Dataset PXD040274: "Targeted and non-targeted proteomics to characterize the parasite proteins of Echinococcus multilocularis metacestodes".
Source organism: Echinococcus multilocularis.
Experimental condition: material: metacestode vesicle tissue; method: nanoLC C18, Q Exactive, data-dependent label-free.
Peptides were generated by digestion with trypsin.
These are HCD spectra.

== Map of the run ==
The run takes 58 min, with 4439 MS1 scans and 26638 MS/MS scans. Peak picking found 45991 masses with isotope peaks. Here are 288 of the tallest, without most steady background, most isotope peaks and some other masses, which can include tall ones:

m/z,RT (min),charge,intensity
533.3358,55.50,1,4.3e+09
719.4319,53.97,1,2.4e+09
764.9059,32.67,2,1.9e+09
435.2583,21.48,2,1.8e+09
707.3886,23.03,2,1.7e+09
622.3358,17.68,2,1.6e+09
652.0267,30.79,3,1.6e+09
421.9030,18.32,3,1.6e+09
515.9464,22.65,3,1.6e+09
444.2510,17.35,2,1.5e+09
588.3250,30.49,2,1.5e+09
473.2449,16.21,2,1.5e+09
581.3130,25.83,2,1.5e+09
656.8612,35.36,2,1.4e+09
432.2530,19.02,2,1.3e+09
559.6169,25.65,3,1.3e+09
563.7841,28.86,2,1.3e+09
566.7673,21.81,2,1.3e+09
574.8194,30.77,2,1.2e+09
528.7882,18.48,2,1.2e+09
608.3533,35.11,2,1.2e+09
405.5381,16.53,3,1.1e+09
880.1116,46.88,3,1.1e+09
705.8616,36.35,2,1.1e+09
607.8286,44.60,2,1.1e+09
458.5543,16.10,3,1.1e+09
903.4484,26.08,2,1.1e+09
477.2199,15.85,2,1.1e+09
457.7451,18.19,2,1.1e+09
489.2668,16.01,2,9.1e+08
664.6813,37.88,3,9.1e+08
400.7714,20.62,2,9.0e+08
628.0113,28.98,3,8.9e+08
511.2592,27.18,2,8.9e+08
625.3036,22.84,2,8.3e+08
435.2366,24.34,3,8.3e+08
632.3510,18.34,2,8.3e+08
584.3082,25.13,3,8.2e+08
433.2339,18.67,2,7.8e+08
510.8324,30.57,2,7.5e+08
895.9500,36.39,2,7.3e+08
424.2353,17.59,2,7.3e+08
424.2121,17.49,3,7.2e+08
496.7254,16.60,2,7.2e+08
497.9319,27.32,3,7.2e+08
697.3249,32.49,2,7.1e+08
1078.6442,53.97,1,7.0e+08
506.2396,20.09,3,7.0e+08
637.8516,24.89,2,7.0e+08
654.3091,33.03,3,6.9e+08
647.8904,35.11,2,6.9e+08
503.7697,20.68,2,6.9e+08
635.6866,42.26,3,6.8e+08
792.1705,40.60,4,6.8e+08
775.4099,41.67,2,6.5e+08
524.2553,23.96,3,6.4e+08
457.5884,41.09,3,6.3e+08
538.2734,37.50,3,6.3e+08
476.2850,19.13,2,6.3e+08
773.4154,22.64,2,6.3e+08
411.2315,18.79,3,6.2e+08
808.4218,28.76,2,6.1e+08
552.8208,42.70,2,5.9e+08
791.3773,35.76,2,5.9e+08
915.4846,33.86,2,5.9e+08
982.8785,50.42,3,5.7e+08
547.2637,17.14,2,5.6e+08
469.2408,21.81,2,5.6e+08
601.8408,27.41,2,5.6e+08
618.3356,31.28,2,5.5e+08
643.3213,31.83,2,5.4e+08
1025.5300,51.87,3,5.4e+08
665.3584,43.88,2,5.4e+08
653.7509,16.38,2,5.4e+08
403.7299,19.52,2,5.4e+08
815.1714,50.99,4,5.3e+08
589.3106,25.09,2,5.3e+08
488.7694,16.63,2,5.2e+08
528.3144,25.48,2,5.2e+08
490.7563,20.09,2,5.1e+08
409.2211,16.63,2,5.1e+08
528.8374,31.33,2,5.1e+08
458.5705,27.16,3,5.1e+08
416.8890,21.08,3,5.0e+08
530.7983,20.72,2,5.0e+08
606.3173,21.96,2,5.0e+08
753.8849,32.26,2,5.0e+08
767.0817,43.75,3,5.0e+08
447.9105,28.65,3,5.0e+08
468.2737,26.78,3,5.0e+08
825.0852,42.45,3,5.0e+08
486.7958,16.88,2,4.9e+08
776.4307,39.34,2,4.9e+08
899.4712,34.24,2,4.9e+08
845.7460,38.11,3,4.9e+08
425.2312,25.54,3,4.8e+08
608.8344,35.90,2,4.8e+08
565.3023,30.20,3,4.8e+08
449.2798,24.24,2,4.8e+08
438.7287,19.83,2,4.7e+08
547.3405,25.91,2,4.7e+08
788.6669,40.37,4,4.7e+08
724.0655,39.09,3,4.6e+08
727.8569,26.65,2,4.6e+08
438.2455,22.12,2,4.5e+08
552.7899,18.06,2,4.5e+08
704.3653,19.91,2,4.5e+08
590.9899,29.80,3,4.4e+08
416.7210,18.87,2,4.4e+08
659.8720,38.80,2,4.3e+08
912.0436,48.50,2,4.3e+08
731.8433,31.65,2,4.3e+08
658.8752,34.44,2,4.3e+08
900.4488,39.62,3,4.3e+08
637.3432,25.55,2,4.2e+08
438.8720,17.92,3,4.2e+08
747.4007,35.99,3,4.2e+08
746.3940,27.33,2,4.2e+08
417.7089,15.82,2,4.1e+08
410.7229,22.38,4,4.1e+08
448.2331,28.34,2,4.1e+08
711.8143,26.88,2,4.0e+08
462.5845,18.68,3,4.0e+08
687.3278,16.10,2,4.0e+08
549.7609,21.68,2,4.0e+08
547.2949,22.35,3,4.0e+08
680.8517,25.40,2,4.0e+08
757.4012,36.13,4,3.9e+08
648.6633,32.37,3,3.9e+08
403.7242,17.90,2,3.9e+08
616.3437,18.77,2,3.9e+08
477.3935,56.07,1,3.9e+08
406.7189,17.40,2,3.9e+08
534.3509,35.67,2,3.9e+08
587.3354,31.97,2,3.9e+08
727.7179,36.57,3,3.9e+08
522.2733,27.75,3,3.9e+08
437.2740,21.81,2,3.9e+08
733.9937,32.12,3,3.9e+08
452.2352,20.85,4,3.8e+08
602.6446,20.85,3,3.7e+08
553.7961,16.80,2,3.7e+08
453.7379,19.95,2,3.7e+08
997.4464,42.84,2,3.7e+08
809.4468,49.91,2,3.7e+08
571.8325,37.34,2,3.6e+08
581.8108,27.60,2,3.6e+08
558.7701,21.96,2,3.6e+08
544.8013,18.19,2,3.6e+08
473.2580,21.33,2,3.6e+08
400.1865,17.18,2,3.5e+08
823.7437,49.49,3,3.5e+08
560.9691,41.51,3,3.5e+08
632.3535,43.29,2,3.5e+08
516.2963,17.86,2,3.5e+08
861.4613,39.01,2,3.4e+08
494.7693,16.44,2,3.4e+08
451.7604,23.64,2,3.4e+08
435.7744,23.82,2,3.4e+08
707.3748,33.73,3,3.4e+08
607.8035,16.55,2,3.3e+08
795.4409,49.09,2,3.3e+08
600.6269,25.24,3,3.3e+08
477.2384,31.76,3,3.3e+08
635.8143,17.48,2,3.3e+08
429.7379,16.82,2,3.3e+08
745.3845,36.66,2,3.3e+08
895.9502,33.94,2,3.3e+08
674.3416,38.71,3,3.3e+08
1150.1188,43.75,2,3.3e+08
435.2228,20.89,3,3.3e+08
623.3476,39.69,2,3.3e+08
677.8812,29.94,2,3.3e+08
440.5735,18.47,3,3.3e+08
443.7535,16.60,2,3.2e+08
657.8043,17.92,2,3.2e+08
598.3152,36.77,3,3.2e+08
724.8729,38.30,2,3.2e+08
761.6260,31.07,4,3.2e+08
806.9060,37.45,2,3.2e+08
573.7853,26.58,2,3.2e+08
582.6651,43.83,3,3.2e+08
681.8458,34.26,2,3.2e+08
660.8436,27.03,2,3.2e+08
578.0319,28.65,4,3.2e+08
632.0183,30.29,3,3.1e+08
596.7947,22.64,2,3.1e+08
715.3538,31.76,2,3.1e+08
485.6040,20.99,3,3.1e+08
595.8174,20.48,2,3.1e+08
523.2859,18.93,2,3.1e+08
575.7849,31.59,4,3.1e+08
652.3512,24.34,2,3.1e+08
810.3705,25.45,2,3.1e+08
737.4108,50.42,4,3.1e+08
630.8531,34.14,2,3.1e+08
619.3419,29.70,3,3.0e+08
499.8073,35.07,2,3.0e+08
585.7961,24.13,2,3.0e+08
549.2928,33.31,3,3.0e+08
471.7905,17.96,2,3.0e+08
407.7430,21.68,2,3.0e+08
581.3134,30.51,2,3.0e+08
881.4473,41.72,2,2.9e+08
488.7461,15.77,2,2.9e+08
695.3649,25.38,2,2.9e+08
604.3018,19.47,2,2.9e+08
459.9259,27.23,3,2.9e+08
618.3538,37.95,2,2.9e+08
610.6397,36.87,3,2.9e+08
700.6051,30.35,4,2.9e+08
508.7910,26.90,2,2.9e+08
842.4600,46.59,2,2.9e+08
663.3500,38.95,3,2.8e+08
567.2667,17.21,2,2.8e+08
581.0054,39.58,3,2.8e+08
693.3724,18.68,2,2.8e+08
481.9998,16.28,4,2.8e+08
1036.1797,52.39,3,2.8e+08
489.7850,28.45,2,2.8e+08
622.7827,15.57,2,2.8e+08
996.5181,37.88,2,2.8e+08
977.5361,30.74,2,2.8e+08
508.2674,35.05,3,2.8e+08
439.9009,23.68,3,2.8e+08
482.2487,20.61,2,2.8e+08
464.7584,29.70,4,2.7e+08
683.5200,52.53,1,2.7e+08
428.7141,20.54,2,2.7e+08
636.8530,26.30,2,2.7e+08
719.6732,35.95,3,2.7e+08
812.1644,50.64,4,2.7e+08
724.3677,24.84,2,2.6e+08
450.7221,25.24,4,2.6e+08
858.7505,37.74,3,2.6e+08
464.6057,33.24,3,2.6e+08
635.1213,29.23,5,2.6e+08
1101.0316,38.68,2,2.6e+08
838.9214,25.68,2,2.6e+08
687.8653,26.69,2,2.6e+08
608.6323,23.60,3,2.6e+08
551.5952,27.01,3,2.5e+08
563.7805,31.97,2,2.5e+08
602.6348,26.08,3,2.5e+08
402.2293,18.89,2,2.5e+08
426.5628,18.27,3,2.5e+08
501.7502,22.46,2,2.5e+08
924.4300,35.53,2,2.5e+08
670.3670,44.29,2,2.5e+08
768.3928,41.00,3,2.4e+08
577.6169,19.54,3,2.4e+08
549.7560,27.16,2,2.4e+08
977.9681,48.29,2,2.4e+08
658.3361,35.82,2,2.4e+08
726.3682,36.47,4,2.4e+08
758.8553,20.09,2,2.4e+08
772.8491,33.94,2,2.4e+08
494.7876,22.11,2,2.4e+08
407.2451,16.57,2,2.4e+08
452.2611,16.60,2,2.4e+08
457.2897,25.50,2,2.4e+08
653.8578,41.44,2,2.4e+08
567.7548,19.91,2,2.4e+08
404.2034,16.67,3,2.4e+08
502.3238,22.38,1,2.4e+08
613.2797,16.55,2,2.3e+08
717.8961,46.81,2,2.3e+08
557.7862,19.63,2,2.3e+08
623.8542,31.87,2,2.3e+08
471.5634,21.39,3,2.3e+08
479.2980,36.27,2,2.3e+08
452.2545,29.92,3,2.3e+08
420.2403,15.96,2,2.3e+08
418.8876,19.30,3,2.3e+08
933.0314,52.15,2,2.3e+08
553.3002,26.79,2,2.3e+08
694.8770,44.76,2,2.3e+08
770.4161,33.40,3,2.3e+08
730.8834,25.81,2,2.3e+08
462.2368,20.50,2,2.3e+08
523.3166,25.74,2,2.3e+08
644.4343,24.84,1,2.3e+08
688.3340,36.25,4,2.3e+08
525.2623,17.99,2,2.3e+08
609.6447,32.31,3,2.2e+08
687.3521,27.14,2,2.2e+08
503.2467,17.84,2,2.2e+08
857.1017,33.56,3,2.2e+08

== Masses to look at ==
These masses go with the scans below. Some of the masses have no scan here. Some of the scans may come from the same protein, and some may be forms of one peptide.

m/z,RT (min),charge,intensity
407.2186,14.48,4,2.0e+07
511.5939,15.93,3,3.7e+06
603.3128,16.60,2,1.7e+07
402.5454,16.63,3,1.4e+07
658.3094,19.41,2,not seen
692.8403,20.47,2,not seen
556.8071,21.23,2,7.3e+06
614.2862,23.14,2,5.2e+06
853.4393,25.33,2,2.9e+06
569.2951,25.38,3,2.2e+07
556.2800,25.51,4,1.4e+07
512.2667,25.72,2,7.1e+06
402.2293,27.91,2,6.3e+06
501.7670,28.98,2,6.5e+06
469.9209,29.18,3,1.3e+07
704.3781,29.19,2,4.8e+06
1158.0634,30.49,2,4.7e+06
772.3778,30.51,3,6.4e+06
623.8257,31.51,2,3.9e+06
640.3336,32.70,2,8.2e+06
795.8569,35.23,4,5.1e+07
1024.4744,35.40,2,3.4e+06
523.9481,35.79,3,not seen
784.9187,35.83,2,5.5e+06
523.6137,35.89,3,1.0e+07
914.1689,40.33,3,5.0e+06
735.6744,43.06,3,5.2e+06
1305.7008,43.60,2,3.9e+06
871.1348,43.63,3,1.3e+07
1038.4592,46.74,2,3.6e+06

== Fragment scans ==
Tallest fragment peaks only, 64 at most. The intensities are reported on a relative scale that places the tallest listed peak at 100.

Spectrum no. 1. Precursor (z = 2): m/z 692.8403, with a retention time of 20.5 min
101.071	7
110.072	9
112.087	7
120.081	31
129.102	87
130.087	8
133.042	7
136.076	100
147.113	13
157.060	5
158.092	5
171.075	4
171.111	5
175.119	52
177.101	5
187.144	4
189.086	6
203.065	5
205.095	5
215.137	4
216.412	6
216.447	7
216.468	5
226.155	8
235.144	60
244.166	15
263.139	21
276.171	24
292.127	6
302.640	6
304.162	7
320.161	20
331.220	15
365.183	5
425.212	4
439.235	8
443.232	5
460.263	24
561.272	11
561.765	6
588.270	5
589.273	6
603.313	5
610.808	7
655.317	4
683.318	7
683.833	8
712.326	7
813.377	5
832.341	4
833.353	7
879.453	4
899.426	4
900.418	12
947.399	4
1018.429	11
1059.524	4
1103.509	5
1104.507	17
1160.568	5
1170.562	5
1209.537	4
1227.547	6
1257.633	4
Interpreted peaks: 112.087 [imm(R-17)], 120.081 [imm(F)], 136.076 [imm(Y)], 158.092 [y1-17], 171.075 [int. ST-18], 175.119 [y1], 177.101 [int. GF-28], 189.086 [int. ST], 205.095 [int. GF], 235.144 [a2], 263.139 [b2], 292.127 [int. GFS], 320.161 [b3], 331.220 [y2], 365.183 [y6^2], 443.232 [y3-17], 460.263 [y3], 561.272 [y10^2], 610.808 [y11^2], 655.317 [b6], 683.833 [precursor-17^2], 712.326 [b7], 813.377 [y7-17], 899.426 [y8-18], 900.418 [y8-17], 1103.509 [y10-18], 1104.507 [y10-17], 1209.537 [b11]
Proposed sequence: YVGFSTGPDERR selected as M+1
Confidence: 0.99
Protein: type I protein arginine methyltransferase (EmuJ_001035900, A0A068YK34)

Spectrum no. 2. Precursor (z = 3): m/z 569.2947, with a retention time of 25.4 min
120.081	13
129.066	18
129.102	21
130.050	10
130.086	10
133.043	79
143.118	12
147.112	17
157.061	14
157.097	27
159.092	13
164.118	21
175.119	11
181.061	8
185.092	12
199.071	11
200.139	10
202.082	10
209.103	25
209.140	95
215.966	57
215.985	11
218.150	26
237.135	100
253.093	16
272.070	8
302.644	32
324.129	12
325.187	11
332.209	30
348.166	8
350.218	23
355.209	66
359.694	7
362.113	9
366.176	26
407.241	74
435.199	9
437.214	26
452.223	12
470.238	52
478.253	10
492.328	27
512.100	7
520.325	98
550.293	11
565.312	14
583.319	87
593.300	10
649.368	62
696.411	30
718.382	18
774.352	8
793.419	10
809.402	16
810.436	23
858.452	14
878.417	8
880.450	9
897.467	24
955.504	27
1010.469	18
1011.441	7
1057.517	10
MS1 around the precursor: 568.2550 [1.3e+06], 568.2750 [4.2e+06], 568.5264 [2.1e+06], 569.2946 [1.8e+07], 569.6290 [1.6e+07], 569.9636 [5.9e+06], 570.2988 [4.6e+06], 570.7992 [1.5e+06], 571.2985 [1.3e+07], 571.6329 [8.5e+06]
Interpreted peaks: 129.102 [y1-18], 130.086 [y1-17], 133.043 [imm(C(cam))], 147.112 [y1], 200.139 [y2-18], 202.082 [int. SN], 209.103 [int. HA], 209.140 [a2], 218.150 [y2], 237.135 [b2], 253.093 [int. DH], 324.129 [int. DHA], 325.187 [b6^2], 332.209 [b3-18], 350.218 [b3], 355.209 [y3], 362.113 [int. C[Carbamidomethyl]SN], 366.176 [int. IDH], 407.241 [b4], 437.214 [int. IDHA], 452.223 [y4-18], 470.238 [y4], 492.328 [a5], 520.325 [b5], 565.312 [y5-18], 583.319 [y5], 649.368 [b6], 696.411 [y6], 793.419 [y7-17], 809.402 [b7], 810.436 [y7], 878.417 [b8-18], 880.450 [y8-17], 897.467 [y8], 1010.469 [b9], 1057.517 [y9]
Proposed sequence: HVIGIEC[Carbamidomethyl]SNIIDHAK
Confidence: 0.99
Protein: type I protein arginine methyltransferase (EmuJ_001035900, A0A068YK34)

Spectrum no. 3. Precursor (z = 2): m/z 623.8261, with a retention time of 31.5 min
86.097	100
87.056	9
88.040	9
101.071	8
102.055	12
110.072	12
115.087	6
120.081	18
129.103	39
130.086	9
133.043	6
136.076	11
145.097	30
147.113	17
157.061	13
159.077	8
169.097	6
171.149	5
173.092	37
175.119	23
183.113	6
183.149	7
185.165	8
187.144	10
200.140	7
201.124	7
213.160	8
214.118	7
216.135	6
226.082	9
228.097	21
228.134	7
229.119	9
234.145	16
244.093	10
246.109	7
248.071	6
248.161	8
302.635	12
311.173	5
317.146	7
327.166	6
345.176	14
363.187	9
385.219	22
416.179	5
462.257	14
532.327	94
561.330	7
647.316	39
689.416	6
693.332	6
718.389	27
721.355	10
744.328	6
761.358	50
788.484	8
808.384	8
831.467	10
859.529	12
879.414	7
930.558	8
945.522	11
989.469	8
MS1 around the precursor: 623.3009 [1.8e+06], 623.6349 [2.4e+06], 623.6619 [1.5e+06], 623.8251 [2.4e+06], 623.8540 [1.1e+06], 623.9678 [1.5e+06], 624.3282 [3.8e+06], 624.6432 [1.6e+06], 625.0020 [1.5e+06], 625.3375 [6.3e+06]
Interpreted peaks: 86.097 [imm(L/I)], 87.056 [imm(N)], 88.040 [imm(D)], 102.055 [imm(E)], 120.081 [imm(F)], 145.097 [a2], 173.092 [b2], 175.119 [y1], 416.179 [b4], 532.327 [y4], 718.389 [y6], 831.467 [y7], 945.522 [y8]
Proposed sequence: TAENIADPLFR
Confidence: 0.99
Protein: Dynein heavy chain, cytoplasmic (EmuJ_000832000, A0A068YEE3)
Another precursor seems to contribute: RIDFDNLDASC[Carbamidomethyl]VVESK [z=3] - 147.113 [y1], 234.145 [y2], 363.187 [y3], 385.219 [b3], 462.257 [y4], 647.316 [b5], 721.355 [y6], 761.358 [b6], 808.384 [y7], 989.469 [b8]

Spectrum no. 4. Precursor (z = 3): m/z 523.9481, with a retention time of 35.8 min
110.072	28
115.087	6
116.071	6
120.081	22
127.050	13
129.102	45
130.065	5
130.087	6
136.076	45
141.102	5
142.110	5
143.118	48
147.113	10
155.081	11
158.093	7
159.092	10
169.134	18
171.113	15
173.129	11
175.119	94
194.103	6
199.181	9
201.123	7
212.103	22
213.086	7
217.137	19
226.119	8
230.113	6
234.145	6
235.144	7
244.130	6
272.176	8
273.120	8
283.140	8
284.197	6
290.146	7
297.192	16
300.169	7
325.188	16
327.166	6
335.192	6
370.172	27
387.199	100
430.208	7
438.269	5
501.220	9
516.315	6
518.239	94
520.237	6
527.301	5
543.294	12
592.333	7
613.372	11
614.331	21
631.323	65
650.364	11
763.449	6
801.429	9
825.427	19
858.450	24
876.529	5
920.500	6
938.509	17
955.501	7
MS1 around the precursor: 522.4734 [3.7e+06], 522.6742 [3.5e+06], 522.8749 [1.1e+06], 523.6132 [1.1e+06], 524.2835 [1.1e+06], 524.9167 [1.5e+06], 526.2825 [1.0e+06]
Interpreted peaks: 143.118 [int. GL-28], 155.081 [int. PG], 158.093 [y1-17], 159.092 [imm(W)], 171.113 [int. GL], 175.119 [y1], 194.103 [y3^2], 212.103 [int. PGG], 213.086 [int. PD], 226.119 [b2-18], 244.130 [b2], 272.176 [int. WL-28], 273.120 [y2-17], 283.140 [int. APGG], 284.197 [int. GLI], 290.146 [y2], 300.169 [int. WL], 325.188 [int. PGGL], 370.172 [y3-17], 387.199 [y3], 430.208 [b3], 438.269 [int. PGGLI], 518.239 [y4], 543.294 [b4], 614.331 [b5], 631.323 [y5], 801.429 [y7], 825.427 [b8], 858.450 [y8], 920.500 [b9-18], 938.509 [b9], 955.501 [y9]
Proposed sequence: DKWLAPGGLIMPDR selected as M+1
Confidence: 0.98
Protein: type I protein arginine methyltransferase (EmuJ_001035900, A0A068YK34)

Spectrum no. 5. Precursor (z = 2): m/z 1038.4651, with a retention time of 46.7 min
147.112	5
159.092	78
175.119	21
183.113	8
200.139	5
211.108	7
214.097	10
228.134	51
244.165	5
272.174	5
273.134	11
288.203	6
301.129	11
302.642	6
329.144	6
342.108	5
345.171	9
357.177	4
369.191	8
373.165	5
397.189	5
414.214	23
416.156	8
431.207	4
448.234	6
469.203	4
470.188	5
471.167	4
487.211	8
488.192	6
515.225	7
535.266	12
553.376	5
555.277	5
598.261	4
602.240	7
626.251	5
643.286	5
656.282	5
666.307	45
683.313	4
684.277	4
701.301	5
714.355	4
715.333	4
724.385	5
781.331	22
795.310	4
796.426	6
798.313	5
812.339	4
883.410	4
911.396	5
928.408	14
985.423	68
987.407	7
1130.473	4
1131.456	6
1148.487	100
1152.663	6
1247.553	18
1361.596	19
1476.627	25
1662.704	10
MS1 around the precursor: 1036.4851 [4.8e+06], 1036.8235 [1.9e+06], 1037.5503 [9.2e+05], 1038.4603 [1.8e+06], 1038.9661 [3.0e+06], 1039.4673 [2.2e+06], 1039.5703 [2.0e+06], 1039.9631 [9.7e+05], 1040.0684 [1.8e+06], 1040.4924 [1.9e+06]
Interpreted peaks: 159.092 [imm(W)], 175.119 [y1], 200.139 [a2], 211.108 [b2-17], 228.134 [b2], 273.134 [int. NW-28], 288.203 [y2], 301.129 [int. NW], 329.144 [int. DNV], 345.171 [int. WW-28], 373.165 [int. WW], 397.189 [b3-17], 414.214 [b3], 416.156 [int. WDN], 431.207 [y3-17], 448.234 [y3], 487.211 [int. NWW], 488.192 [int. WWD], 515.225 [int. WDNV], 535.266 [y4], 602.240 [int. NWWD], 666.307 [y5], 781.331 [y6], 812.339 [b6-17], 928.408 [y7], 985.423 [y8], 1130.473 [y9-18], 1131.456 [y9-17], 1148.487 [y9], 1247.553 [y10], 1361.596 [y11], 1476.627 [y12], 1662.704 [y13]
Proposed sequence: INWWDNVYGFDMSC[Carbamidomethyl]IR
Confidence: 0.90
Protein: type I protein arginine methyltransferase (EmuJ_001035900, A0A068YK34)

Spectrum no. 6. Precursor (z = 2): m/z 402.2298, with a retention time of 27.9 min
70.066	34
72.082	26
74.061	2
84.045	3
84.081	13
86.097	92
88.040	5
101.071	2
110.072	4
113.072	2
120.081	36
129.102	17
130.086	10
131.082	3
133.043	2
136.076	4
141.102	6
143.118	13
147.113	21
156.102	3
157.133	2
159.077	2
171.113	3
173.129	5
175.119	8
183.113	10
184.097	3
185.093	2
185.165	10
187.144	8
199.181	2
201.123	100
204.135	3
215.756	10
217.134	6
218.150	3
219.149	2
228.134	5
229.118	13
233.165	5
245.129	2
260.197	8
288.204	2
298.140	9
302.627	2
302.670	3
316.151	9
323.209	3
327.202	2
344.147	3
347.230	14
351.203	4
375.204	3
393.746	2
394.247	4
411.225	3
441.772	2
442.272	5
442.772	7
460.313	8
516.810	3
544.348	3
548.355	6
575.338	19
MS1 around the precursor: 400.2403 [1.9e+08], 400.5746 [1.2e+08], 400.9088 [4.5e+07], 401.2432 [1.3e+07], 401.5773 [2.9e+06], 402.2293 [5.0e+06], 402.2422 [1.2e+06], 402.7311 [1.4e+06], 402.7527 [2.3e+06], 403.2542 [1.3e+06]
Interpreted peaks: 84.081 [imm(K-17)], 86.097 [imm(L/I)], 88.040 [a1], 129.102 [y1-18], 130.086 [y1-17], 147.113 [y1], 201.123 [a2], 229.118 [b2], 260.197 [y2], 316.151 [a3], 344.147 [b3], 347.230 [y3], 460.313 [y4], 575.338 [y5]
Proposed sequence: DLDISIK
Confidence: 0.99
Protein: type I protein arginine methyltransferase (EmuJ_001035900, A0A068YK34)

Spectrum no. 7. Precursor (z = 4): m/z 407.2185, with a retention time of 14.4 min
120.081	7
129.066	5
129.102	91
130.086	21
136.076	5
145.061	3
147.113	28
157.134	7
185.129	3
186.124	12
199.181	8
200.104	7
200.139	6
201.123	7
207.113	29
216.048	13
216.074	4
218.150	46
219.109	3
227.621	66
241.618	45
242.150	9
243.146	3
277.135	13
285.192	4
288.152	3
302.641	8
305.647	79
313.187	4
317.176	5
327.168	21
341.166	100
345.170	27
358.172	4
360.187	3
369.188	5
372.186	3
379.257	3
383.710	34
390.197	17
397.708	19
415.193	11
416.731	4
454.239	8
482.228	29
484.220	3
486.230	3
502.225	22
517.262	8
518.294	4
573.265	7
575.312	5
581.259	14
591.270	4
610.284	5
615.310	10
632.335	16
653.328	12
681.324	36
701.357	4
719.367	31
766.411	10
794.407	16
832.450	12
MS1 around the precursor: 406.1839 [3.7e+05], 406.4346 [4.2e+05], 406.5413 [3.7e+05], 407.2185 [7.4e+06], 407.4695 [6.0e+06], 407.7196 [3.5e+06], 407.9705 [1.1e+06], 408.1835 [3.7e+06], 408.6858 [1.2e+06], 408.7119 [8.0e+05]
Interpreted peaks: none
Proposed sequence: no confident match

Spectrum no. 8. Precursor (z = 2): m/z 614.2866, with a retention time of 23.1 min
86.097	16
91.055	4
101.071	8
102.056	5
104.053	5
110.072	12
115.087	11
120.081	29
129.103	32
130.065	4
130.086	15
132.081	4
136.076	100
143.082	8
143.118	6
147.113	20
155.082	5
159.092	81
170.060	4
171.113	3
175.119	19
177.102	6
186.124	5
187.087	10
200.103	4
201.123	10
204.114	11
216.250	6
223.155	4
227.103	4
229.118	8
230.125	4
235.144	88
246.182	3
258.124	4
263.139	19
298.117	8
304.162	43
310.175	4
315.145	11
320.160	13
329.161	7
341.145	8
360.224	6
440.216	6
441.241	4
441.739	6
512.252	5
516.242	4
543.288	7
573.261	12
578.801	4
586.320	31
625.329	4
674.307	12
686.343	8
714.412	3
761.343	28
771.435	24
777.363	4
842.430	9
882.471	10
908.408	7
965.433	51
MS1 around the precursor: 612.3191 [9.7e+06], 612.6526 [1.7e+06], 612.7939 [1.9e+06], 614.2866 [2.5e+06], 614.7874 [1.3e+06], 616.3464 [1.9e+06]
Interpreted peaks: 102.056 [imm(E)], 120.081 [imm(F)], 136.076 [imm(Y)], 155.082 [int. GP], 175.119 [y1], 235.144 [a2], 263.139 [b2], 304.162 [y2], 320.160 [b3], 516.242 [y4], 573.261 [y5], 674.307 [y6], 761.343 [y7], 908.408 [y8], 965.433 [y9]
Proposed sequence: YVGFSTGPDER
Confidence: 0.99
Protein: type I protein arginine methyltransferase (EmuJ_001035900, A0A068YK34)

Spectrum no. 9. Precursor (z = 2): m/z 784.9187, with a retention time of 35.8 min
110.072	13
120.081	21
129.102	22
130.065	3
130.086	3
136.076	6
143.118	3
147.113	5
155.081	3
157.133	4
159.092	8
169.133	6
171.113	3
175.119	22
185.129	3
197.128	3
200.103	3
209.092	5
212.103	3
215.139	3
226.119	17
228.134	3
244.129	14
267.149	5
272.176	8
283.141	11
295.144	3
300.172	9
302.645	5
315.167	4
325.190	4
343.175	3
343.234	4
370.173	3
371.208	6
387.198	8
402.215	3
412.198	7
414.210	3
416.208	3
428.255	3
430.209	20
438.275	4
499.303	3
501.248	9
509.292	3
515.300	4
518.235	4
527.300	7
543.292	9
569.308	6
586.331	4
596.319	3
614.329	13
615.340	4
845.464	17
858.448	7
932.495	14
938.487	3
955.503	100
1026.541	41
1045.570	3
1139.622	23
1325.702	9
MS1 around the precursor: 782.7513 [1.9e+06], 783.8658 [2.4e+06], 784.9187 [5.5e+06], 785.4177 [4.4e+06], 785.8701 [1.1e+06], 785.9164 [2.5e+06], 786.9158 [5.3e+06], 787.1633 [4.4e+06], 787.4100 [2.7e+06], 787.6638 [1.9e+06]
Interpreted peaks: 143.118 [int. GL-28], 155.081 [int. PG], 157.133 [int. LA-28], 159.092 [imm(W)], 171.113 [int. GL], 175.119 [y1], 185.129 [int. LA], 212.103 [int. PGG], 226.119 [b2-18], 228.134 [int. GGL], 244.129 [b2], 272.176 [int. WL-28], 283.141 [int. APGG], 300.172 [int. WL], 370.173 [y3-17], 371.208 [int. WLA], 387.198 [y3], 402.215 [a3], 412.198 [b3-18], 430.209 [b3], 499.303 [int. KWLA], 515.300 [a4], 518.235 [y4], 543.292 [b4], 569.308 [int. PGGLIM], 586.331 [a5], 596.319 [b5-18], 614.329 [b5], 858.448 [y8], 955.503 [y9], 1026.541 [y10], 1139.622 [y11], 1325.702 [y12]
Proposed sequence: DKWLAPGGLIMPDR
Confidence: 0.99
Protein: type I protein arginine methyltransferase (EmuJ_001035900, A0A068YK34)

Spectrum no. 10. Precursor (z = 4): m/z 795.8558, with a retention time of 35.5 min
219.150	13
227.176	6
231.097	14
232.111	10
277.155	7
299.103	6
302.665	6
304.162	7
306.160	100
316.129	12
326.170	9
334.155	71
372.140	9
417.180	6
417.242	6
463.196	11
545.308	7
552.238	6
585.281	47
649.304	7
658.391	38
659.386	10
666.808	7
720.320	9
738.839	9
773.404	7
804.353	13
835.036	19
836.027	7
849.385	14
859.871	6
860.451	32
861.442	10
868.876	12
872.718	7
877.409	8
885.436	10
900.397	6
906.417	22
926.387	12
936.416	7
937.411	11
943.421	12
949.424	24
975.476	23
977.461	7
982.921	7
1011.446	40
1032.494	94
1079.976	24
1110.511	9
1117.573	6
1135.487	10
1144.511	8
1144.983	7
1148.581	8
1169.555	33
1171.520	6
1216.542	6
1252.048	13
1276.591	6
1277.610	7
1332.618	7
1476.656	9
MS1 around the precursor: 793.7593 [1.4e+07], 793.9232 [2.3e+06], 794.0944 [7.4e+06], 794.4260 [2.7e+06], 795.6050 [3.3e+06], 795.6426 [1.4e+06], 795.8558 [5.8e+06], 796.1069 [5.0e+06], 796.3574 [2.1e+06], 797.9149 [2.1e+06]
Interpreted peaks: none
Proposed sequence: unknown
Several fragments fit a peptide of similar m/z: FWETISQEHGIDEMGSYHGDSDLQLER [z=4] - 304.162 [y2], 334.155 [b2], 463.196 [b3], 545.308 [y4], 658.391 [y5], 860.451 [y7], 975.476 [y8], 1032.494 [y9], 1169.555 [y10], 1332.618 [y11]

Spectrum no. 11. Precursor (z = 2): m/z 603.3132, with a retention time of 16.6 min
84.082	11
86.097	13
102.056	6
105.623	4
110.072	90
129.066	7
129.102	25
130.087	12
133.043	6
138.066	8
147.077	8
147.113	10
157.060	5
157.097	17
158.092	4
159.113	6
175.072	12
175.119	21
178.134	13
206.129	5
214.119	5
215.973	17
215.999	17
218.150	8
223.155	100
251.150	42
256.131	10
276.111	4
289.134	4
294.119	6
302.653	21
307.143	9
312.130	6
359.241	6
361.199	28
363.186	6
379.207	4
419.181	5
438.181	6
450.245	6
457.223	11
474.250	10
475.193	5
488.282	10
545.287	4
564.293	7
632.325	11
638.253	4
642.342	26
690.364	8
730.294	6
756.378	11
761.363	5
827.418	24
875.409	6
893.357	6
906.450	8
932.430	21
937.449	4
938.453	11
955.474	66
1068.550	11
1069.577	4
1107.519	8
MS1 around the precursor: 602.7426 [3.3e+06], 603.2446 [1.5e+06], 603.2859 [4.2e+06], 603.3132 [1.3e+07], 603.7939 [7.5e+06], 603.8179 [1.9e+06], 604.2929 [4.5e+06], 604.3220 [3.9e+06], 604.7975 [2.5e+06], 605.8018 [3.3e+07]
Interpreted peaks: 86.097 [imm(L/I)], 110.072 [imm(H)], 158.092 [y1-17], 175.119 [y1], 223.155 [a2], 251.150 [b2], 289.134 [y2-17], 361.199 [b3-18], 379.207 [b3], 450.245 [b4], 457.223 [y4-17], 474.250 [y4], 545.287 [y5], 564.293 [b5], 642.342 [y6], 756.378 [y7], 827.418 [y8], 938.453 [y9-17], 955.474 [y9], 1068.550 [y10]
Proposed sequence: HIQANPAPAMR
Confidence: 0.99
Protein: Large ribosomal subunit protein uL22 (EmuJ_000179400, A0A087W0E9)

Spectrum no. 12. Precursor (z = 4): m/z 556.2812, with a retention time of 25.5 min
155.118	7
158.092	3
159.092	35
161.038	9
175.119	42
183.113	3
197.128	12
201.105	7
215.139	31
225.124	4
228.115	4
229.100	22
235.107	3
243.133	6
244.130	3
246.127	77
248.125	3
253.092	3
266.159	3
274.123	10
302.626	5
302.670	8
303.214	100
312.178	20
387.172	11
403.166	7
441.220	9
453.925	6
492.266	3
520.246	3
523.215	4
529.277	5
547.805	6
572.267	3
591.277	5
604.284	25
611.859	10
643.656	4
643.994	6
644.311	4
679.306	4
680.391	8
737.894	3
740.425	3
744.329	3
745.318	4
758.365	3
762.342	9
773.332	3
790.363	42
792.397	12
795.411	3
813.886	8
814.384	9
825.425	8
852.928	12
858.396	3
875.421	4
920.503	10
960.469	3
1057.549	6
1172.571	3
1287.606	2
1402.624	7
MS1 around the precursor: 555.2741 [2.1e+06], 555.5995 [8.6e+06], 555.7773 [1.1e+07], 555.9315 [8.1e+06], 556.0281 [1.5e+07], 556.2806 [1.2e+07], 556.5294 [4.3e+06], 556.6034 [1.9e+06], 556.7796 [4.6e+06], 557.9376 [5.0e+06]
Interpreted peaks: none
Proposed sequence: unidentified
Several fragments fit a peptide of similar m/z: KDFEANGIWYEHR [z=3] - 175.119 [y1], 244.130 [b2], 312.178 [y2], 441.220 [y3], 591.277 [b5], 604.284 [y4], 762.342 [b7], 790.363 [y5], 875.421 [b8], 960.469 [y7]

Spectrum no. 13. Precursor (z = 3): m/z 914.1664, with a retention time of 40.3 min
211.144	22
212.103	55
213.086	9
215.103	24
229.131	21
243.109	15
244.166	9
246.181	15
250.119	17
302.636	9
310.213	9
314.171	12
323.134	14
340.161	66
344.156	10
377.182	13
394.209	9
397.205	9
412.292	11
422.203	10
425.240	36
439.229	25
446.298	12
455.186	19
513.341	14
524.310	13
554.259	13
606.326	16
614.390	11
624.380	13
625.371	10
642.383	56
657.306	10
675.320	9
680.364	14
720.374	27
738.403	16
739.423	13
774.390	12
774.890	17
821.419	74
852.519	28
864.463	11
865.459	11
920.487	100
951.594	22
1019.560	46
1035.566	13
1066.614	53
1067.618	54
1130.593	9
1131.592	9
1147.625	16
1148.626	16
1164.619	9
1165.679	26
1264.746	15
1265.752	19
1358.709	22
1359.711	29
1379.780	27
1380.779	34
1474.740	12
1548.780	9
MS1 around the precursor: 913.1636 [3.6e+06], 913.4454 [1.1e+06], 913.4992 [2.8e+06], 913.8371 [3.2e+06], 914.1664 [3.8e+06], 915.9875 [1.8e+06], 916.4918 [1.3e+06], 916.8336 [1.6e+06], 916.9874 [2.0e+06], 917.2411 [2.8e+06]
Interpreted peaks: 211.144 [b2-17], 212.103 [int. PN], 213.086 [int. DP], 215.103 [int. VD], 243.109 [int. NQ], 246.181 [y2], 310.213 [int. PLV], 314.171 [int. VDV], 340.161 [int. PNQ], 412.292 [b4], 425.240 [int. PLVD], 439.229 [int. PNQV], 446.298 [y4], 455.186 [int. DPNQ], 513.341 [b5], 524.310 [int. PLVDV], 606.326 [y5], 614.390 [a6], 642.383 [b6], 720.374 [y6], 821.419 [y7], 852.519 [b8], 920.487 [y8], 951.594 [b9], 1019.560 [y9], 1066.614 [b10], 1067.618 [b10 iso1], 1130.593 [y10-17], 1131.592 [y10-17 iso1], 1147.625 [y10], 1148.626 [y10 iso1], 1165.679 [b11], 1264.746 [b12], 1265.752 [b12 iso1], 1358.709 [y12], 1359.711 [y12 iso1], 1379.780 [b13], 1380.779 [b13 iso1]
Proposed sequence: KVALTEPLVDVVDPNQVVTNC[Carbamidomethyl]SLVK selected as M+3
Confidence: 0.90
Runners-up: KVALTEPLVDVVDPN[Deamidated]QVVTNC[Carbamidomethyl]SLVK selected as M+2 - 0.10
Deamidation and a 13C precursor both add about 1 Da.
Protein: type I protein arginine methyltransferase (EmuJ_001035900, A0A068YK34)

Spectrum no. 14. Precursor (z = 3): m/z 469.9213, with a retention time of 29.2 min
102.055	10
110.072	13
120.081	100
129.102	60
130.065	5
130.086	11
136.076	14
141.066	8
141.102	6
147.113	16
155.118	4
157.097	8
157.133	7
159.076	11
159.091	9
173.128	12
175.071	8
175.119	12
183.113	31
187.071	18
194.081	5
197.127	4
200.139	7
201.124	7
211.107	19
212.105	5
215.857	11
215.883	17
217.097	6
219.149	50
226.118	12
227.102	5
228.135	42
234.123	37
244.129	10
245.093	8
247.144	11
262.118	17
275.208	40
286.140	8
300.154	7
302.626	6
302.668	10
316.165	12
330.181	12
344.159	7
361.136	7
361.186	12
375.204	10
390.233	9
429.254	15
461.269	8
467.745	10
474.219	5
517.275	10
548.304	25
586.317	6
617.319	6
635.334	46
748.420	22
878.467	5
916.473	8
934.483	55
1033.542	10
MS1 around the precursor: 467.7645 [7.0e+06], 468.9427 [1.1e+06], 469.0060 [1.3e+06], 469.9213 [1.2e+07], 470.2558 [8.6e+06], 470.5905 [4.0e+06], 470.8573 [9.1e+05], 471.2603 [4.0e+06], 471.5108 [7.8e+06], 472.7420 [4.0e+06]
Interpreted peaks: 102.055 [imm(E)], 120.081 [imm(F)], 129.102 [y1-18], 130.086 [y1-17], 141.066 [int. SA-18], 147.113 [y1], 157.097 [int. VG], 159.076 [int. SA], 173.128 [int. LS-28], 175.071 [int. SS], 183.113 [int. LS-18], 187.071 [int. GE], 200.139 [a2], 201.124 [int. LS], 211.107 [b2-17], 219.149 [int. FV-28], 228.135 [b2], 234.123 [int. NF-28], 244.129 [int. DK], 247.144 [int. FV], 262.118 [int. NF], 275.208 [y2], 286.140 [int. VGE], 300.154 [int. GEL], 361.136 [int. SSAD], 361.186 [int. NFV], 375.204 [b3], 390.233 [y3], 461.269 [y4], 467.745 [y9^2], 517.275 [y10^2], 548.304 [y5], 617.319 [y6-18], 635.334 [y6], 748.420 [y7], 916.473 [y9-18], 934.483 [y9], 1033.542 [y10]
Proposed sequence: LNFVGELSSADKK
Confidence: 0.99
Protein: type I protein arginine methyltransferase (EmuJ_001035900, A0A068YK34)

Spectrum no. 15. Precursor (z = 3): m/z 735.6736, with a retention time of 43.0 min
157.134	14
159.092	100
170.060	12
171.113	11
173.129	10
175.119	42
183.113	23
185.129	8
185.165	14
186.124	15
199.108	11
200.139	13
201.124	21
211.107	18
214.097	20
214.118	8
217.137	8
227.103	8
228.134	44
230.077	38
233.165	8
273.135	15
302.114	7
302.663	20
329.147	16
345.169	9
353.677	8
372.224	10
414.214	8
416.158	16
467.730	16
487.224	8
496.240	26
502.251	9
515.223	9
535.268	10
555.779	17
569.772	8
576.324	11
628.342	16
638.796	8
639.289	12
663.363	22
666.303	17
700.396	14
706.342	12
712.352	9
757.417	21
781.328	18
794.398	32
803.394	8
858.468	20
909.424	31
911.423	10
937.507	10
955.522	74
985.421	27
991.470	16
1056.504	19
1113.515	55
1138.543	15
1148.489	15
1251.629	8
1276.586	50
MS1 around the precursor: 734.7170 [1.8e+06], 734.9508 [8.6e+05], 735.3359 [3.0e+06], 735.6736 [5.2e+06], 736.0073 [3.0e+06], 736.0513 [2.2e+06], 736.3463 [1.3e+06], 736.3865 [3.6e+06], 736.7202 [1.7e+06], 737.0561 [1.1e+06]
Interpreted peaks: 159.092 [imm(W)], 200.139 [a2], 211.107 [b2-17], 228.134 [b2], 329.147 [int. DNV], 414.214 [b3], 416.158 [int. WDN], 515.223 [int. WDNV], 576.324 [y4], 638.796 [y10^2], 663.363 [y5], 794.398 [y6], 909.424 [y7], 1056.504 [y8], 1113.515 [y9], 1276.586 [y10]
Proposed sequence: INWWDNVYGFDMSC[Carbamidomethyl]IRK selected as M+1
Confidence: 0.98
Protein: type I protein arginine methyltransferase (EmuJ_001035900, A0A068YK34)

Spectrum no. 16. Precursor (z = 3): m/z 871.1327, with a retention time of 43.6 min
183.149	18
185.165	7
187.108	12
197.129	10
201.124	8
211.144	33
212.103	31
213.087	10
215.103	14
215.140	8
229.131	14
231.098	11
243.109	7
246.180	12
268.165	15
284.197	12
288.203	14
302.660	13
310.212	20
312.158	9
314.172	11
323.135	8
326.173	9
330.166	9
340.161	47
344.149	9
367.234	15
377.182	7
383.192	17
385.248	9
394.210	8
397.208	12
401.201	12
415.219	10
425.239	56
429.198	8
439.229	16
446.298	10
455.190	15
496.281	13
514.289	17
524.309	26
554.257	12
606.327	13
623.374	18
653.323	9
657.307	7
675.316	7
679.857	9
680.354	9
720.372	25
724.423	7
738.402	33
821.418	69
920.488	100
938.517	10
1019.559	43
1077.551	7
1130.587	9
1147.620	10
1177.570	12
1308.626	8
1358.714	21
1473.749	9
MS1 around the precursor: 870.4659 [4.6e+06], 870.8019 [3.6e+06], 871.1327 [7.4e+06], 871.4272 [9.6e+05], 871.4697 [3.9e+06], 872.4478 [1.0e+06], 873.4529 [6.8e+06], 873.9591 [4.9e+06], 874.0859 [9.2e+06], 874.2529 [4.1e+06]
Interpreted peaks: 215.140 [y4-17^2], 246.180 [y2], 284.197 [b3], 310.212 [int. PLV], 312.158 [int. VDP], 314.172 [int. VDV], 340.161 [int. PNQ], 367.234 [b4-18], 385.248 [b4], 415.219 [int. ALTE], 425.239 [int. PLVD], 429.198 [int. DVVD], 439.229 [int. PNQV], 446.298 [y4], 455.190 [int. DPNQ], 496.281 [b5-18], 514.289 [b5], 524.309 [int. PLVDV], 606.327 [y5], 623.374 [int. PLVDVV], 679.857 [y12^2], 680.354 [y12^2 iso1], 720.372 [y6], 724.423 [b7], 821.418 [y7], 920.488 [y8], 938.517 [b9], 1019.559 [y9], 1130.587 [y10-17], 1147.620 [y10], 1358.714 [y12], 1473.749 [y13]
Proposed sequence: VALTEPLVDVVDPNQVVTNC[Carbamidomethyl]SLVK selected as M+2
Confidence: 0.99
Protein: type I protein arginine methyltransferase (EmuJ_001035900, A0A068YK34)

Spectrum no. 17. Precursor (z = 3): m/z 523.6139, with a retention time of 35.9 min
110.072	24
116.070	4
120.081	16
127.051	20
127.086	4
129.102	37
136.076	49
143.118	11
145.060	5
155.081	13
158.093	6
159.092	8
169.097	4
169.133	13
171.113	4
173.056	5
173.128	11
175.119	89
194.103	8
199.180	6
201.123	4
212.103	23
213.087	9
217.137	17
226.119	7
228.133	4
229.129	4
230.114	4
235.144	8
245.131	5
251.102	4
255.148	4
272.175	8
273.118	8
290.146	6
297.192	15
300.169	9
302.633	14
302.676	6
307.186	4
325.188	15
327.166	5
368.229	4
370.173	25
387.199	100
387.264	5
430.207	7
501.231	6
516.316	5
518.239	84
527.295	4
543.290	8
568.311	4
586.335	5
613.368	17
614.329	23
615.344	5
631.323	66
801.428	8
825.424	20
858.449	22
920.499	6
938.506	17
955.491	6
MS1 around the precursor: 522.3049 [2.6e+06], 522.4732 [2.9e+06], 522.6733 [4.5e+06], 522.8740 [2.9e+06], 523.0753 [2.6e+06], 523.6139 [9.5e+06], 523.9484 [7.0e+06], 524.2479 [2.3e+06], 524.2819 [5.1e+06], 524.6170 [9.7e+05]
Same neutral mass as scan 9, in a different charge state and at about the same time. Recurring here: scan 9's b3, b4, b5, y1, y3, y4 and y8.
Interpreted peaks: 127.086 [int. PG-28], 143.118 [int. GL-28], 155.081 [int. PG], 158.093 [y1-17], 159.092 [imm(W)], 169.097 [int. AP], 171.113 [int. GL], 175.119 [y1], 194.103 [y3^2], 212.103 [int. PGG], 213.087 [int. PD], 217.137 [int. IM-28], 226.119 [b2-18], 228.133 [int. GGL], 245.131 [int. IM], 272.175 [int. WL-28], 273.118 [y2-17], 290.146 [y2], 300.169 [int. WL], 325.188 [int. PGGL], 370.173 [y3-17], 387.199 [y3], 430.207 [b3], 518.239 [y4], 543.290 [b4], 586.335 [a5], 614.329 [b5], 631.323 [y5], 801.428 [y7], 825.424 [b8], 858.449 [y8], 920.499 [b9-18], 938.506 [b9]
Proposed sequence: DKWLAPGGLIMPDR
Confidence: 0.98
Protein: type I protein arginine methyltransferase (EmuJ_001035900, A0A068YK34)

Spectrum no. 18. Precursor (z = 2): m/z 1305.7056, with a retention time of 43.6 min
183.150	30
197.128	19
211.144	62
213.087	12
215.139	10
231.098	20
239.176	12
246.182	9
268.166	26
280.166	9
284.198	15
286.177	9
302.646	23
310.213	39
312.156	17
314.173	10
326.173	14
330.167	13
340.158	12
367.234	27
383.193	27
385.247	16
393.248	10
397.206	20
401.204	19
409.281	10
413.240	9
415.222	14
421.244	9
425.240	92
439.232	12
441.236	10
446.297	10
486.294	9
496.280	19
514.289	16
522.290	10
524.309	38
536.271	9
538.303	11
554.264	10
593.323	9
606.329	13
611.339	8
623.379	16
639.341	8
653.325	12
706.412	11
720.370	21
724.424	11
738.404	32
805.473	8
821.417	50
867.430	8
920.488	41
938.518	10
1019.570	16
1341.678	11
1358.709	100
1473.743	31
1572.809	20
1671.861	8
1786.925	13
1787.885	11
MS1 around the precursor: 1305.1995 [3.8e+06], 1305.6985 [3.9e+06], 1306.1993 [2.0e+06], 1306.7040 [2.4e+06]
Interpreted peaks: 246.182 [y2], 268.166 [int. ALT-18], 284.198 [b3], 286.177 [int. ALT], 310.213 [int. PLV], 312.156 [int. VDP], 314.173 [int. VDV], 367.234 [b4-18], 385.247 [b4], 413.240 [int. VDVV], 415.222 [int. ALTE], 425.240 [int. PLVD], 439.232 [int. PNQV], 441.236 [int. LTEP], 446.297 [y4], 486.294 [a5], 496.280 [b5-18], 514.289 [b5], 524.309 [int. PLVDV], 538.303 [int. PNQVV], 593.323 [b6-18], 606.329 [y5], 611.339 [b6], 623.379 [int. PLVDVV], 706.412 [b7-18], 720.370 [y6], 724.424 [b7], 805.473 [b8-18], 821.417 [y7], 920.488 [y8], 938.518 [b9], 1019.570 [y9], 1341.678 [y12-17], 1358.709 [y12], 1473.743 [y13], 1572.809 [y14], 1671.861 [y15], 1786.925 [y16]
Proposed sequence: VALTEPLVDVVDPNQVVTNC[Carbamidomethyl]SLVK selected as M+1
Confidence: 0.99
Protein: type I protein arginine methyltransferase (EmuJ_001035900, A0A068YK34)

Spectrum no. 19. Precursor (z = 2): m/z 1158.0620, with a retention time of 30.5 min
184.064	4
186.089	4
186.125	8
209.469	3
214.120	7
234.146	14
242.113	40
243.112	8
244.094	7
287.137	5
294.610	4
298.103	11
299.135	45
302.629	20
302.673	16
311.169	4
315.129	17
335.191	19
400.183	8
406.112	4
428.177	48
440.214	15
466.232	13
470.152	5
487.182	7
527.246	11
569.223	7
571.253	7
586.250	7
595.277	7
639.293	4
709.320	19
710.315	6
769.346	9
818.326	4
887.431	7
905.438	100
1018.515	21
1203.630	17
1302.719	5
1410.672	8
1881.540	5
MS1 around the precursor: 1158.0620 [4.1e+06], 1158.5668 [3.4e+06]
Interpreted peaks: 186.089 [int. QG], 186.125 [int. GK], 214.120 [a2], 234.146 [y2], 242.113 [b2], 244.094 [int. QD], 299.135 [b3], 311.169 [int. PVN], 315.129 [int. QGE], 335.191 [y3], 400.183 [a4], 428.177 [b4], 440.214 [int. PVNE], 466.232 [y4], 527.246 [b5], 571.253 [int. PVNEM], 595.277 [y5], 709.320 [y6], 769.346 [b7], 887.431 [y8-18], 905.438 [y8], 1018.515 [y9], 1203.630 [y11], 1302.719 [y12], 1410.672 [b13]
Proposed sequence: [Acetyl]-AQGEVNQDEVGKIPVNEMTSK
Confidence: 0.99
Protein: type I protein arginine methyltransferase (EmuJ_001035900, A0A068YK34)

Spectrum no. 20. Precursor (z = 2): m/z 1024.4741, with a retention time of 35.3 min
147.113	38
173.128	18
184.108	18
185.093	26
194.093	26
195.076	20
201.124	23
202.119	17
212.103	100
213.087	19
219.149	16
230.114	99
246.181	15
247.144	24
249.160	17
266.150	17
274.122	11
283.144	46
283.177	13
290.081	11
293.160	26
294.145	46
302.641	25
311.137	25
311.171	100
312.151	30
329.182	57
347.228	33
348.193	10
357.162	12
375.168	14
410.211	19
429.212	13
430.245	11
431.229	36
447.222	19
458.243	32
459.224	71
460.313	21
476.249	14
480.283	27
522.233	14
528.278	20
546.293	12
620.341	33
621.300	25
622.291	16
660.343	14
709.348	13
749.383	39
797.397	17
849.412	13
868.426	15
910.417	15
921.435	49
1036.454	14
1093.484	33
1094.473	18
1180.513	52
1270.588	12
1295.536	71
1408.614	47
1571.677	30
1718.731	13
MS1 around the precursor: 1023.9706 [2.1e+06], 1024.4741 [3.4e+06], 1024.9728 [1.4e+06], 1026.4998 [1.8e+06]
Interpreted peaks: 147.113 [y1], 173.128 [int. TV-28], 201.124 [int. TV], 202.119 [a2], 212.103 [b2-18], 213.087 [b2-17], 219.149 [int. VF-28], 230.114 [b2], 246.181 [y2], 247.144 [int. VF], 274.122 [int. C[Carbamidomethyl]L], 283.144 [int. FY-28], 290.081 [int. EC[Carbamidomethyl]], 311.137 [int. FY], 311.171 [b3-18], 312.151 [b3-17], 329.182 [b3], 347.228 [y3], 348.193 [int. TVF], 375.168 [int. C[Carbamidomethyl]LT], 458.243 [b4-18], 459.224 [b4-17], 460.313 [y4], 476.249 [b4], 620.341 [y5], 621.300 [b5-18], 622.291 [b5-17], 749.383 [y6], 849.412 [b7-18], 921.435 [y8], 1036.454 [y9], 1093.484 [y10], 1180.513 [y11], 1295.536 [y12], 1408.614 [y13], 1571.677 [y14], 1718.731 [y15]
Proposed sequence: QTVFYLDSGDGDEC[Carbamidomethyl]LTVK selected as M+1
Confidence: 0.99
Protein: type I protein arginine methyltransferase (EmuJ_001035900, A0A068YK34)

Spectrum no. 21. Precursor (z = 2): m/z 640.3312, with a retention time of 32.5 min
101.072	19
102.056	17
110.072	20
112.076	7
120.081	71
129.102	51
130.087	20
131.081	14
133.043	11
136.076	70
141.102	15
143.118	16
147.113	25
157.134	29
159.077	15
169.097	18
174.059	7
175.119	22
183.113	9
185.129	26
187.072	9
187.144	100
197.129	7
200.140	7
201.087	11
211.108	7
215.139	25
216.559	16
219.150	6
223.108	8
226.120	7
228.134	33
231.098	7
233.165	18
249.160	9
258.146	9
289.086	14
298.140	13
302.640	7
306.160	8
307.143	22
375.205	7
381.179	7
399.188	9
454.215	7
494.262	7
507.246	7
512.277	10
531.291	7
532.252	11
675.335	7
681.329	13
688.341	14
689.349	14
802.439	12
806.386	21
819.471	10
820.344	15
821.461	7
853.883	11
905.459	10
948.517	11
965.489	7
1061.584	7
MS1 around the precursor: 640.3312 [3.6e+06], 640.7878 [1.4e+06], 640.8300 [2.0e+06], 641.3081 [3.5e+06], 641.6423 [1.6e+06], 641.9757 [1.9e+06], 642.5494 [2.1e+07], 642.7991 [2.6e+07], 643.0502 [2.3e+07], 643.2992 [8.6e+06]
Relative to scan 14, the neutral mass is about 128.09 Da lighter. Shared peaks include scan 14's b2, b3 and y1. Moved by the same mass: that scan's y6 to 507.246 (y5 here), y9 to 806.386 (y8 here), y10 to 905.459 (y9 here).
Interpreted peaks: 102.056 [imm(E)], 120.081 [imm(F)], 129.102 [y1-18], 130.087 [y1-17], 147.113 [y1], 200.140 [a2], 211.108 [b2-17], 228.134 [b2], 375.205 [b3], 507.246 [y5], 531.291 [b5], 806.386 [y8], 905.459 [y9]
Proposed sequence: LNFVGELSSADK
Confidence: 0.99
Protein: type I protein arginine methyltransferase (EmuJ_001035900, A0A068YK34)

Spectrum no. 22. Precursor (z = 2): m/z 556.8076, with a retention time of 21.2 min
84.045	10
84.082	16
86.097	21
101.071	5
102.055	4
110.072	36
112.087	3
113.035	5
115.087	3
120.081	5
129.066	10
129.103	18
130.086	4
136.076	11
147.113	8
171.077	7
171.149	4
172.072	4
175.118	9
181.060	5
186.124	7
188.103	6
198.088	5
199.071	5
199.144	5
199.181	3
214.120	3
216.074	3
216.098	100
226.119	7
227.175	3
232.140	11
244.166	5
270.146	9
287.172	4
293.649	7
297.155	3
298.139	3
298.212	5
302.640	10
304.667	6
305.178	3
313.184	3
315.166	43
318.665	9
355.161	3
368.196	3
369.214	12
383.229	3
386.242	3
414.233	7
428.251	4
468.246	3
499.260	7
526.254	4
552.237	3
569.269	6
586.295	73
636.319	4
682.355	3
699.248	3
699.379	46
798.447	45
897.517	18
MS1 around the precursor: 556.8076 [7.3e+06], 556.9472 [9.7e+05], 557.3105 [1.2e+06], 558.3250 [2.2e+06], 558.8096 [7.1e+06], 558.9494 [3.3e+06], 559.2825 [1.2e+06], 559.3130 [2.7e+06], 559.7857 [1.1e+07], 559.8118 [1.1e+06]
Interpreted peaks: 84.045 [imm(E-18)], 86.097 [imm(L/I)], 101.071 [imm(Q)], 102.055 [imm(E)], 112.087 [imm(R-17)], 171.149 [int. VV-28], 175.118 [y1], 186.124 [int. NV-28], 188.103 [a2], 198.088 [b2-18], 199.071 [b2-17], 199.144 [int. VV], 214.120 [int. NV], 216.098 [b2], 226.119 [int. PQ], 232.140 [y2], 287.172 [a3], 293.649 [y5^2], 297.155 [b3-18], 298.139 [b3-17], 313.184 [int. NVV], 315.166 [b3], 355.161 [int. PQE], 386.242 [a4], 414.233 [b4], 468.246 [int. LPQE], 569.269 [y5-17], 586.295 [y5], 682.355 [y6-17], 699.379 [y6], 798.447 [y7], 897.517 [y8]
Proposed sequence: TNVVLPQEGR
Confidence: 0.99
Protein: Adipose-secreted signaling protein (EmuJ_000943800, A0A068YHR0)

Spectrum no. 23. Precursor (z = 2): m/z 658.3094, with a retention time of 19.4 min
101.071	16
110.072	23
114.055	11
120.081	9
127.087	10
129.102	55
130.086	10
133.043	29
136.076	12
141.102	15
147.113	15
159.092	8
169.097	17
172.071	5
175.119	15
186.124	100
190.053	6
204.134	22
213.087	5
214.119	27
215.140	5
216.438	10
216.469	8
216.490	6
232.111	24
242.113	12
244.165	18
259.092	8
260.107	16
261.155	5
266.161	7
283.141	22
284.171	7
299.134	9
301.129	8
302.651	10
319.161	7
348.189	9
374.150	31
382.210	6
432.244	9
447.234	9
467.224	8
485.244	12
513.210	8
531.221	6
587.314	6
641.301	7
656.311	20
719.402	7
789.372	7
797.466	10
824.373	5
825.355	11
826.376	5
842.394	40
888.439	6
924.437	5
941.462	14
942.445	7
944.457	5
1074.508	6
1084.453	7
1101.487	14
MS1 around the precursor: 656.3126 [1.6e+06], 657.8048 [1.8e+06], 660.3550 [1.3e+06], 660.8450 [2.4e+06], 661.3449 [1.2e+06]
Interpreted peaks: 101.071 [imm(Q)], 114.055 [b1], 129.102 [y1-18], 130.086 [y1-17], 147.113 [y1], 186.124 [y2-18], 204.134 [y2], 214.119 [a2], 242.113 [b2], 299.134 [b3], 432.244 [y4], 789.372 [y7], 888.439 [y8], 1074.508 [y10]
Proposed sequence: [Acetyl]-AQGEVNQDEVGK
Confidence: 0.98
Protein: type I protein arginine methyltransferase (EmuJ_001035900, A0A068YK34)
Another precursor seems to contribute: NVC[Carbamidomethyl]VWGNHSNK [z=2] - 261.155 [y2], 348.189 [y3], 374.150 [b3], 485.244 [y4], 656.311 [y6], 842.394 [y7], 941.462 [y8], 1101.487 [y9]

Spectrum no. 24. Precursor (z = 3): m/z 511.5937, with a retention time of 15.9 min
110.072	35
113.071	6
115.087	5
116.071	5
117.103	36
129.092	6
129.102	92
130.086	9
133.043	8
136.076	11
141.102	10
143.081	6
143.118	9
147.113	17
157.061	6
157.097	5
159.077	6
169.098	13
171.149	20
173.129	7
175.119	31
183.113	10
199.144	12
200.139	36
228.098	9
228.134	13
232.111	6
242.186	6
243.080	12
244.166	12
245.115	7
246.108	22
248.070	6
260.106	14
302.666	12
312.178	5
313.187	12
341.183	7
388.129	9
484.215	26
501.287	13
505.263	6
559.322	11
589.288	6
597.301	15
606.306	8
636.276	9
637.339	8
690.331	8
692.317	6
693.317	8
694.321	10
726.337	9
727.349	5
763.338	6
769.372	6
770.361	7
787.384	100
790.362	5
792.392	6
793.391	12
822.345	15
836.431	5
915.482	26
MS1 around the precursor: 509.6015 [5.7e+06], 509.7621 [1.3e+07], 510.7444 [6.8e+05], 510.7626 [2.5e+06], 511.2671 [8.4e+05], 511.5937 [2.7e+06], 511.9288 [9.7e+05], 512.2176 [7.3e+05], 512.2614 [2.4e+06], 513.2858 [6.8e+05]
Interpreted peaks: 110.072 [imm(H)], 133.043 [imm(C(cam))], 136.076 [imm(Y)], 175.119 [y1], 228.098 [int. SGT-18], 232.111 [a2], 246.108 [int. SGT], 260.106 [b2], 312.178 [y2], 589.288 [y4], 637.339 [y11^2], 690.331 [y5], 769.372 [y6-18], 770.361 [y6-17], 787.384 [y6], 915.482 [y7]
Proposed sequence: VC[Carbamidomethyl]SGTIKPTNYHR
Confidence: 0.99
Protein: Dynein heavy chain, cytoplasmic (EmuJ_000832000, A0A068YEE3)
Another precursor seems to contribute: DRPDLESNTSSSPK [z=3] - 147.113 [y1], 244.166 [y2], 484.215 [b4], 505.263 [y5], 597.301 [b5], 606.306 [y6], 726.337 [b6]

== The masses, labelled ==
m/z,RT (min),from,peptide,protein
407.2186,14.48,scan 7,no label,-
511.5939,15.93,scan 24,VC[Carbamidomethyl]SGTIKPTNYHR,"Dynein heavy chain, cytoplasmic (A0A068YEE3)"
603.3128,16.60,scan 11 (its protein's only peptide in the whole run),HIQANPAPAMR,Large ribosomal subunit protein uL22 (A0A087W0E9) (rests on one peptide)
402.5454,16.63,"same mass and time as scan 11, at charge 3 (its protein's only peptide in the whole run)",HIQANPAPAMR,Large ribosomal subunit protein uL22 (A0A087W0E9) (rests on one peptide)
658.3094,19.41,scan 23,[Acetyl]-AQGEVNQDEVGK,type I protein arginine methyltransferase (A0A068YK34)
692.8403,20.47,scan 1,YVGFSTGPDERR selected as M+1,type I protein arginine methyltransferase (A0A068YK34)
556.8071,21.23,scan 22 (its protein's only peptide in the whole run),TNVVLPQEGR,Adipose-secreted signaling protein (A0A068YHR0) (rests on one peptide)
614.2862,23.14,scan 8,YVGFSTGPDER,type I protein arginine methyltransferase (A0A068YK34)
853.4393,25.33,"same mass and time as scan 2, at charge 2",HVIGIEC[Carbamidomethyl]SNIIDHAK,type I protein arginine methyltransferase (A0A068YK34)
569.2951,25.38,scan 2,HVIGIEC[Carbamidomethyl]SNIIDHAK,type I protein arginine methyltransferase (A0A068YK34)
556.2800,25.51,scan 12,no label,-
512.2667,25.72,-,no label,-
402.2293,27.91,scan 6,DLDISIK,type I protein arginine methyltransferase (A0A068YK34)
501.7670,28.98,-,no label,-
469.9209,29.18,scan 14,LNFVGELSSADKK,type I protein arginine methyltransferase (A0A068YK34)
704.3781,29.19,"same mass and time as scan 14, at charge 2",LNFVGELSSADKK,type I protein arginine methyltransferase (A0A068YK34)
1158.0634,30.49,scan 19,[Acetyl]-AQGEVNQDEVGKIPVNEMTSK,type I protein arginine methyltransferase (A0A068YK34)
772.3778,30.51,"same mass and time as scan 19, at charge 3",[Acetyl]-AQGEVNQDEVGKIPVNEMTSK,type I protein arginine methyltransferase (A0A068YK34)
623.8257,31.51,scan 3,TAENIADPLFR,"Dynein heavy chain, cytoplasmic (A0A068YEE3)"
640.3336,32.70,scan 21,LNFVGELSSADK,type I protein arginine methyltransferase (A0A068YK34)
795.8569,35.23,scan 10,no label,-
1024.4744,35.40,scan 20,QTVFYLDSGDGDEC[Carbamidomethyl]LTVK selected as M+1,type I protein arginine methyltransferase (A0A068YK34)
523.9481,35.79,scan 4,DKWLAPGGLIMPDR selected as M+1,type I protein arginine methyltransferase (A0A068YK34)
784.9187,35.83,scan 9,DKWLAPGGLIMPDR,type I protein arginine methyltransferase (A0A068YK34)
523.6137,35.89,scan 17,DKWLAPGGLIMPDR,type I protein arginine methyltransferase (A0A068YK34)
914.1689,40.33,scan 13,KVALTEPLVDVVDPNQVVTNC[Carbamidomethyl]SLVK selected as M+3,type I protein arginine methyltransferase (A0A068YK34)
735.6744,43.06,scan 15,INWWDNVYGFDMSC[Carbamidomethyl]IRK selected as M+1,type I protein arginine methyltransferase (A0A068YK34)
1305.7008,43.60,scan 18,VALTEPLVDVVDPNQVVTNC[Carbamidomethyl]SLVK selected as M+1,type I protein arginine methyltransferase (A0A068YK34)
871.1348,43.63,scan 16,VALTEPLVDVVDPNQVVTNC[Carbamidomethyl]SLVK selected as M+2,type I protein arginine methyltransferase (A0A068YK34)
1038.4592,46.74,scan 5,INWWDNVYGFDMSC[Carbamidomethyl]IR,type I protein arginine methyltransferase (A0A068YK34)

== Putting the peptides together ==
- Scans 1, 2, 4, 5, 6, 8, 9, 13, 14, 15, 16, 17, 18, 19, 20, 21 and 23: 14 peptides of type I protein arginine methyltransferase (EmuJ_001035900, A0A068YK34). These scans cover residues 2-22, 85-99, 156-169, 187-227, 272-283, 289-306 and 326-345 of its 351 residues.
- Scans 3 and 24: 2 peptides of Dynein heavy chain, cytoplasmic (EmuJ_000832000, A0A068YEE3). These scans cover residues 4444-4454 and 4480-4492 of its 4700 residues.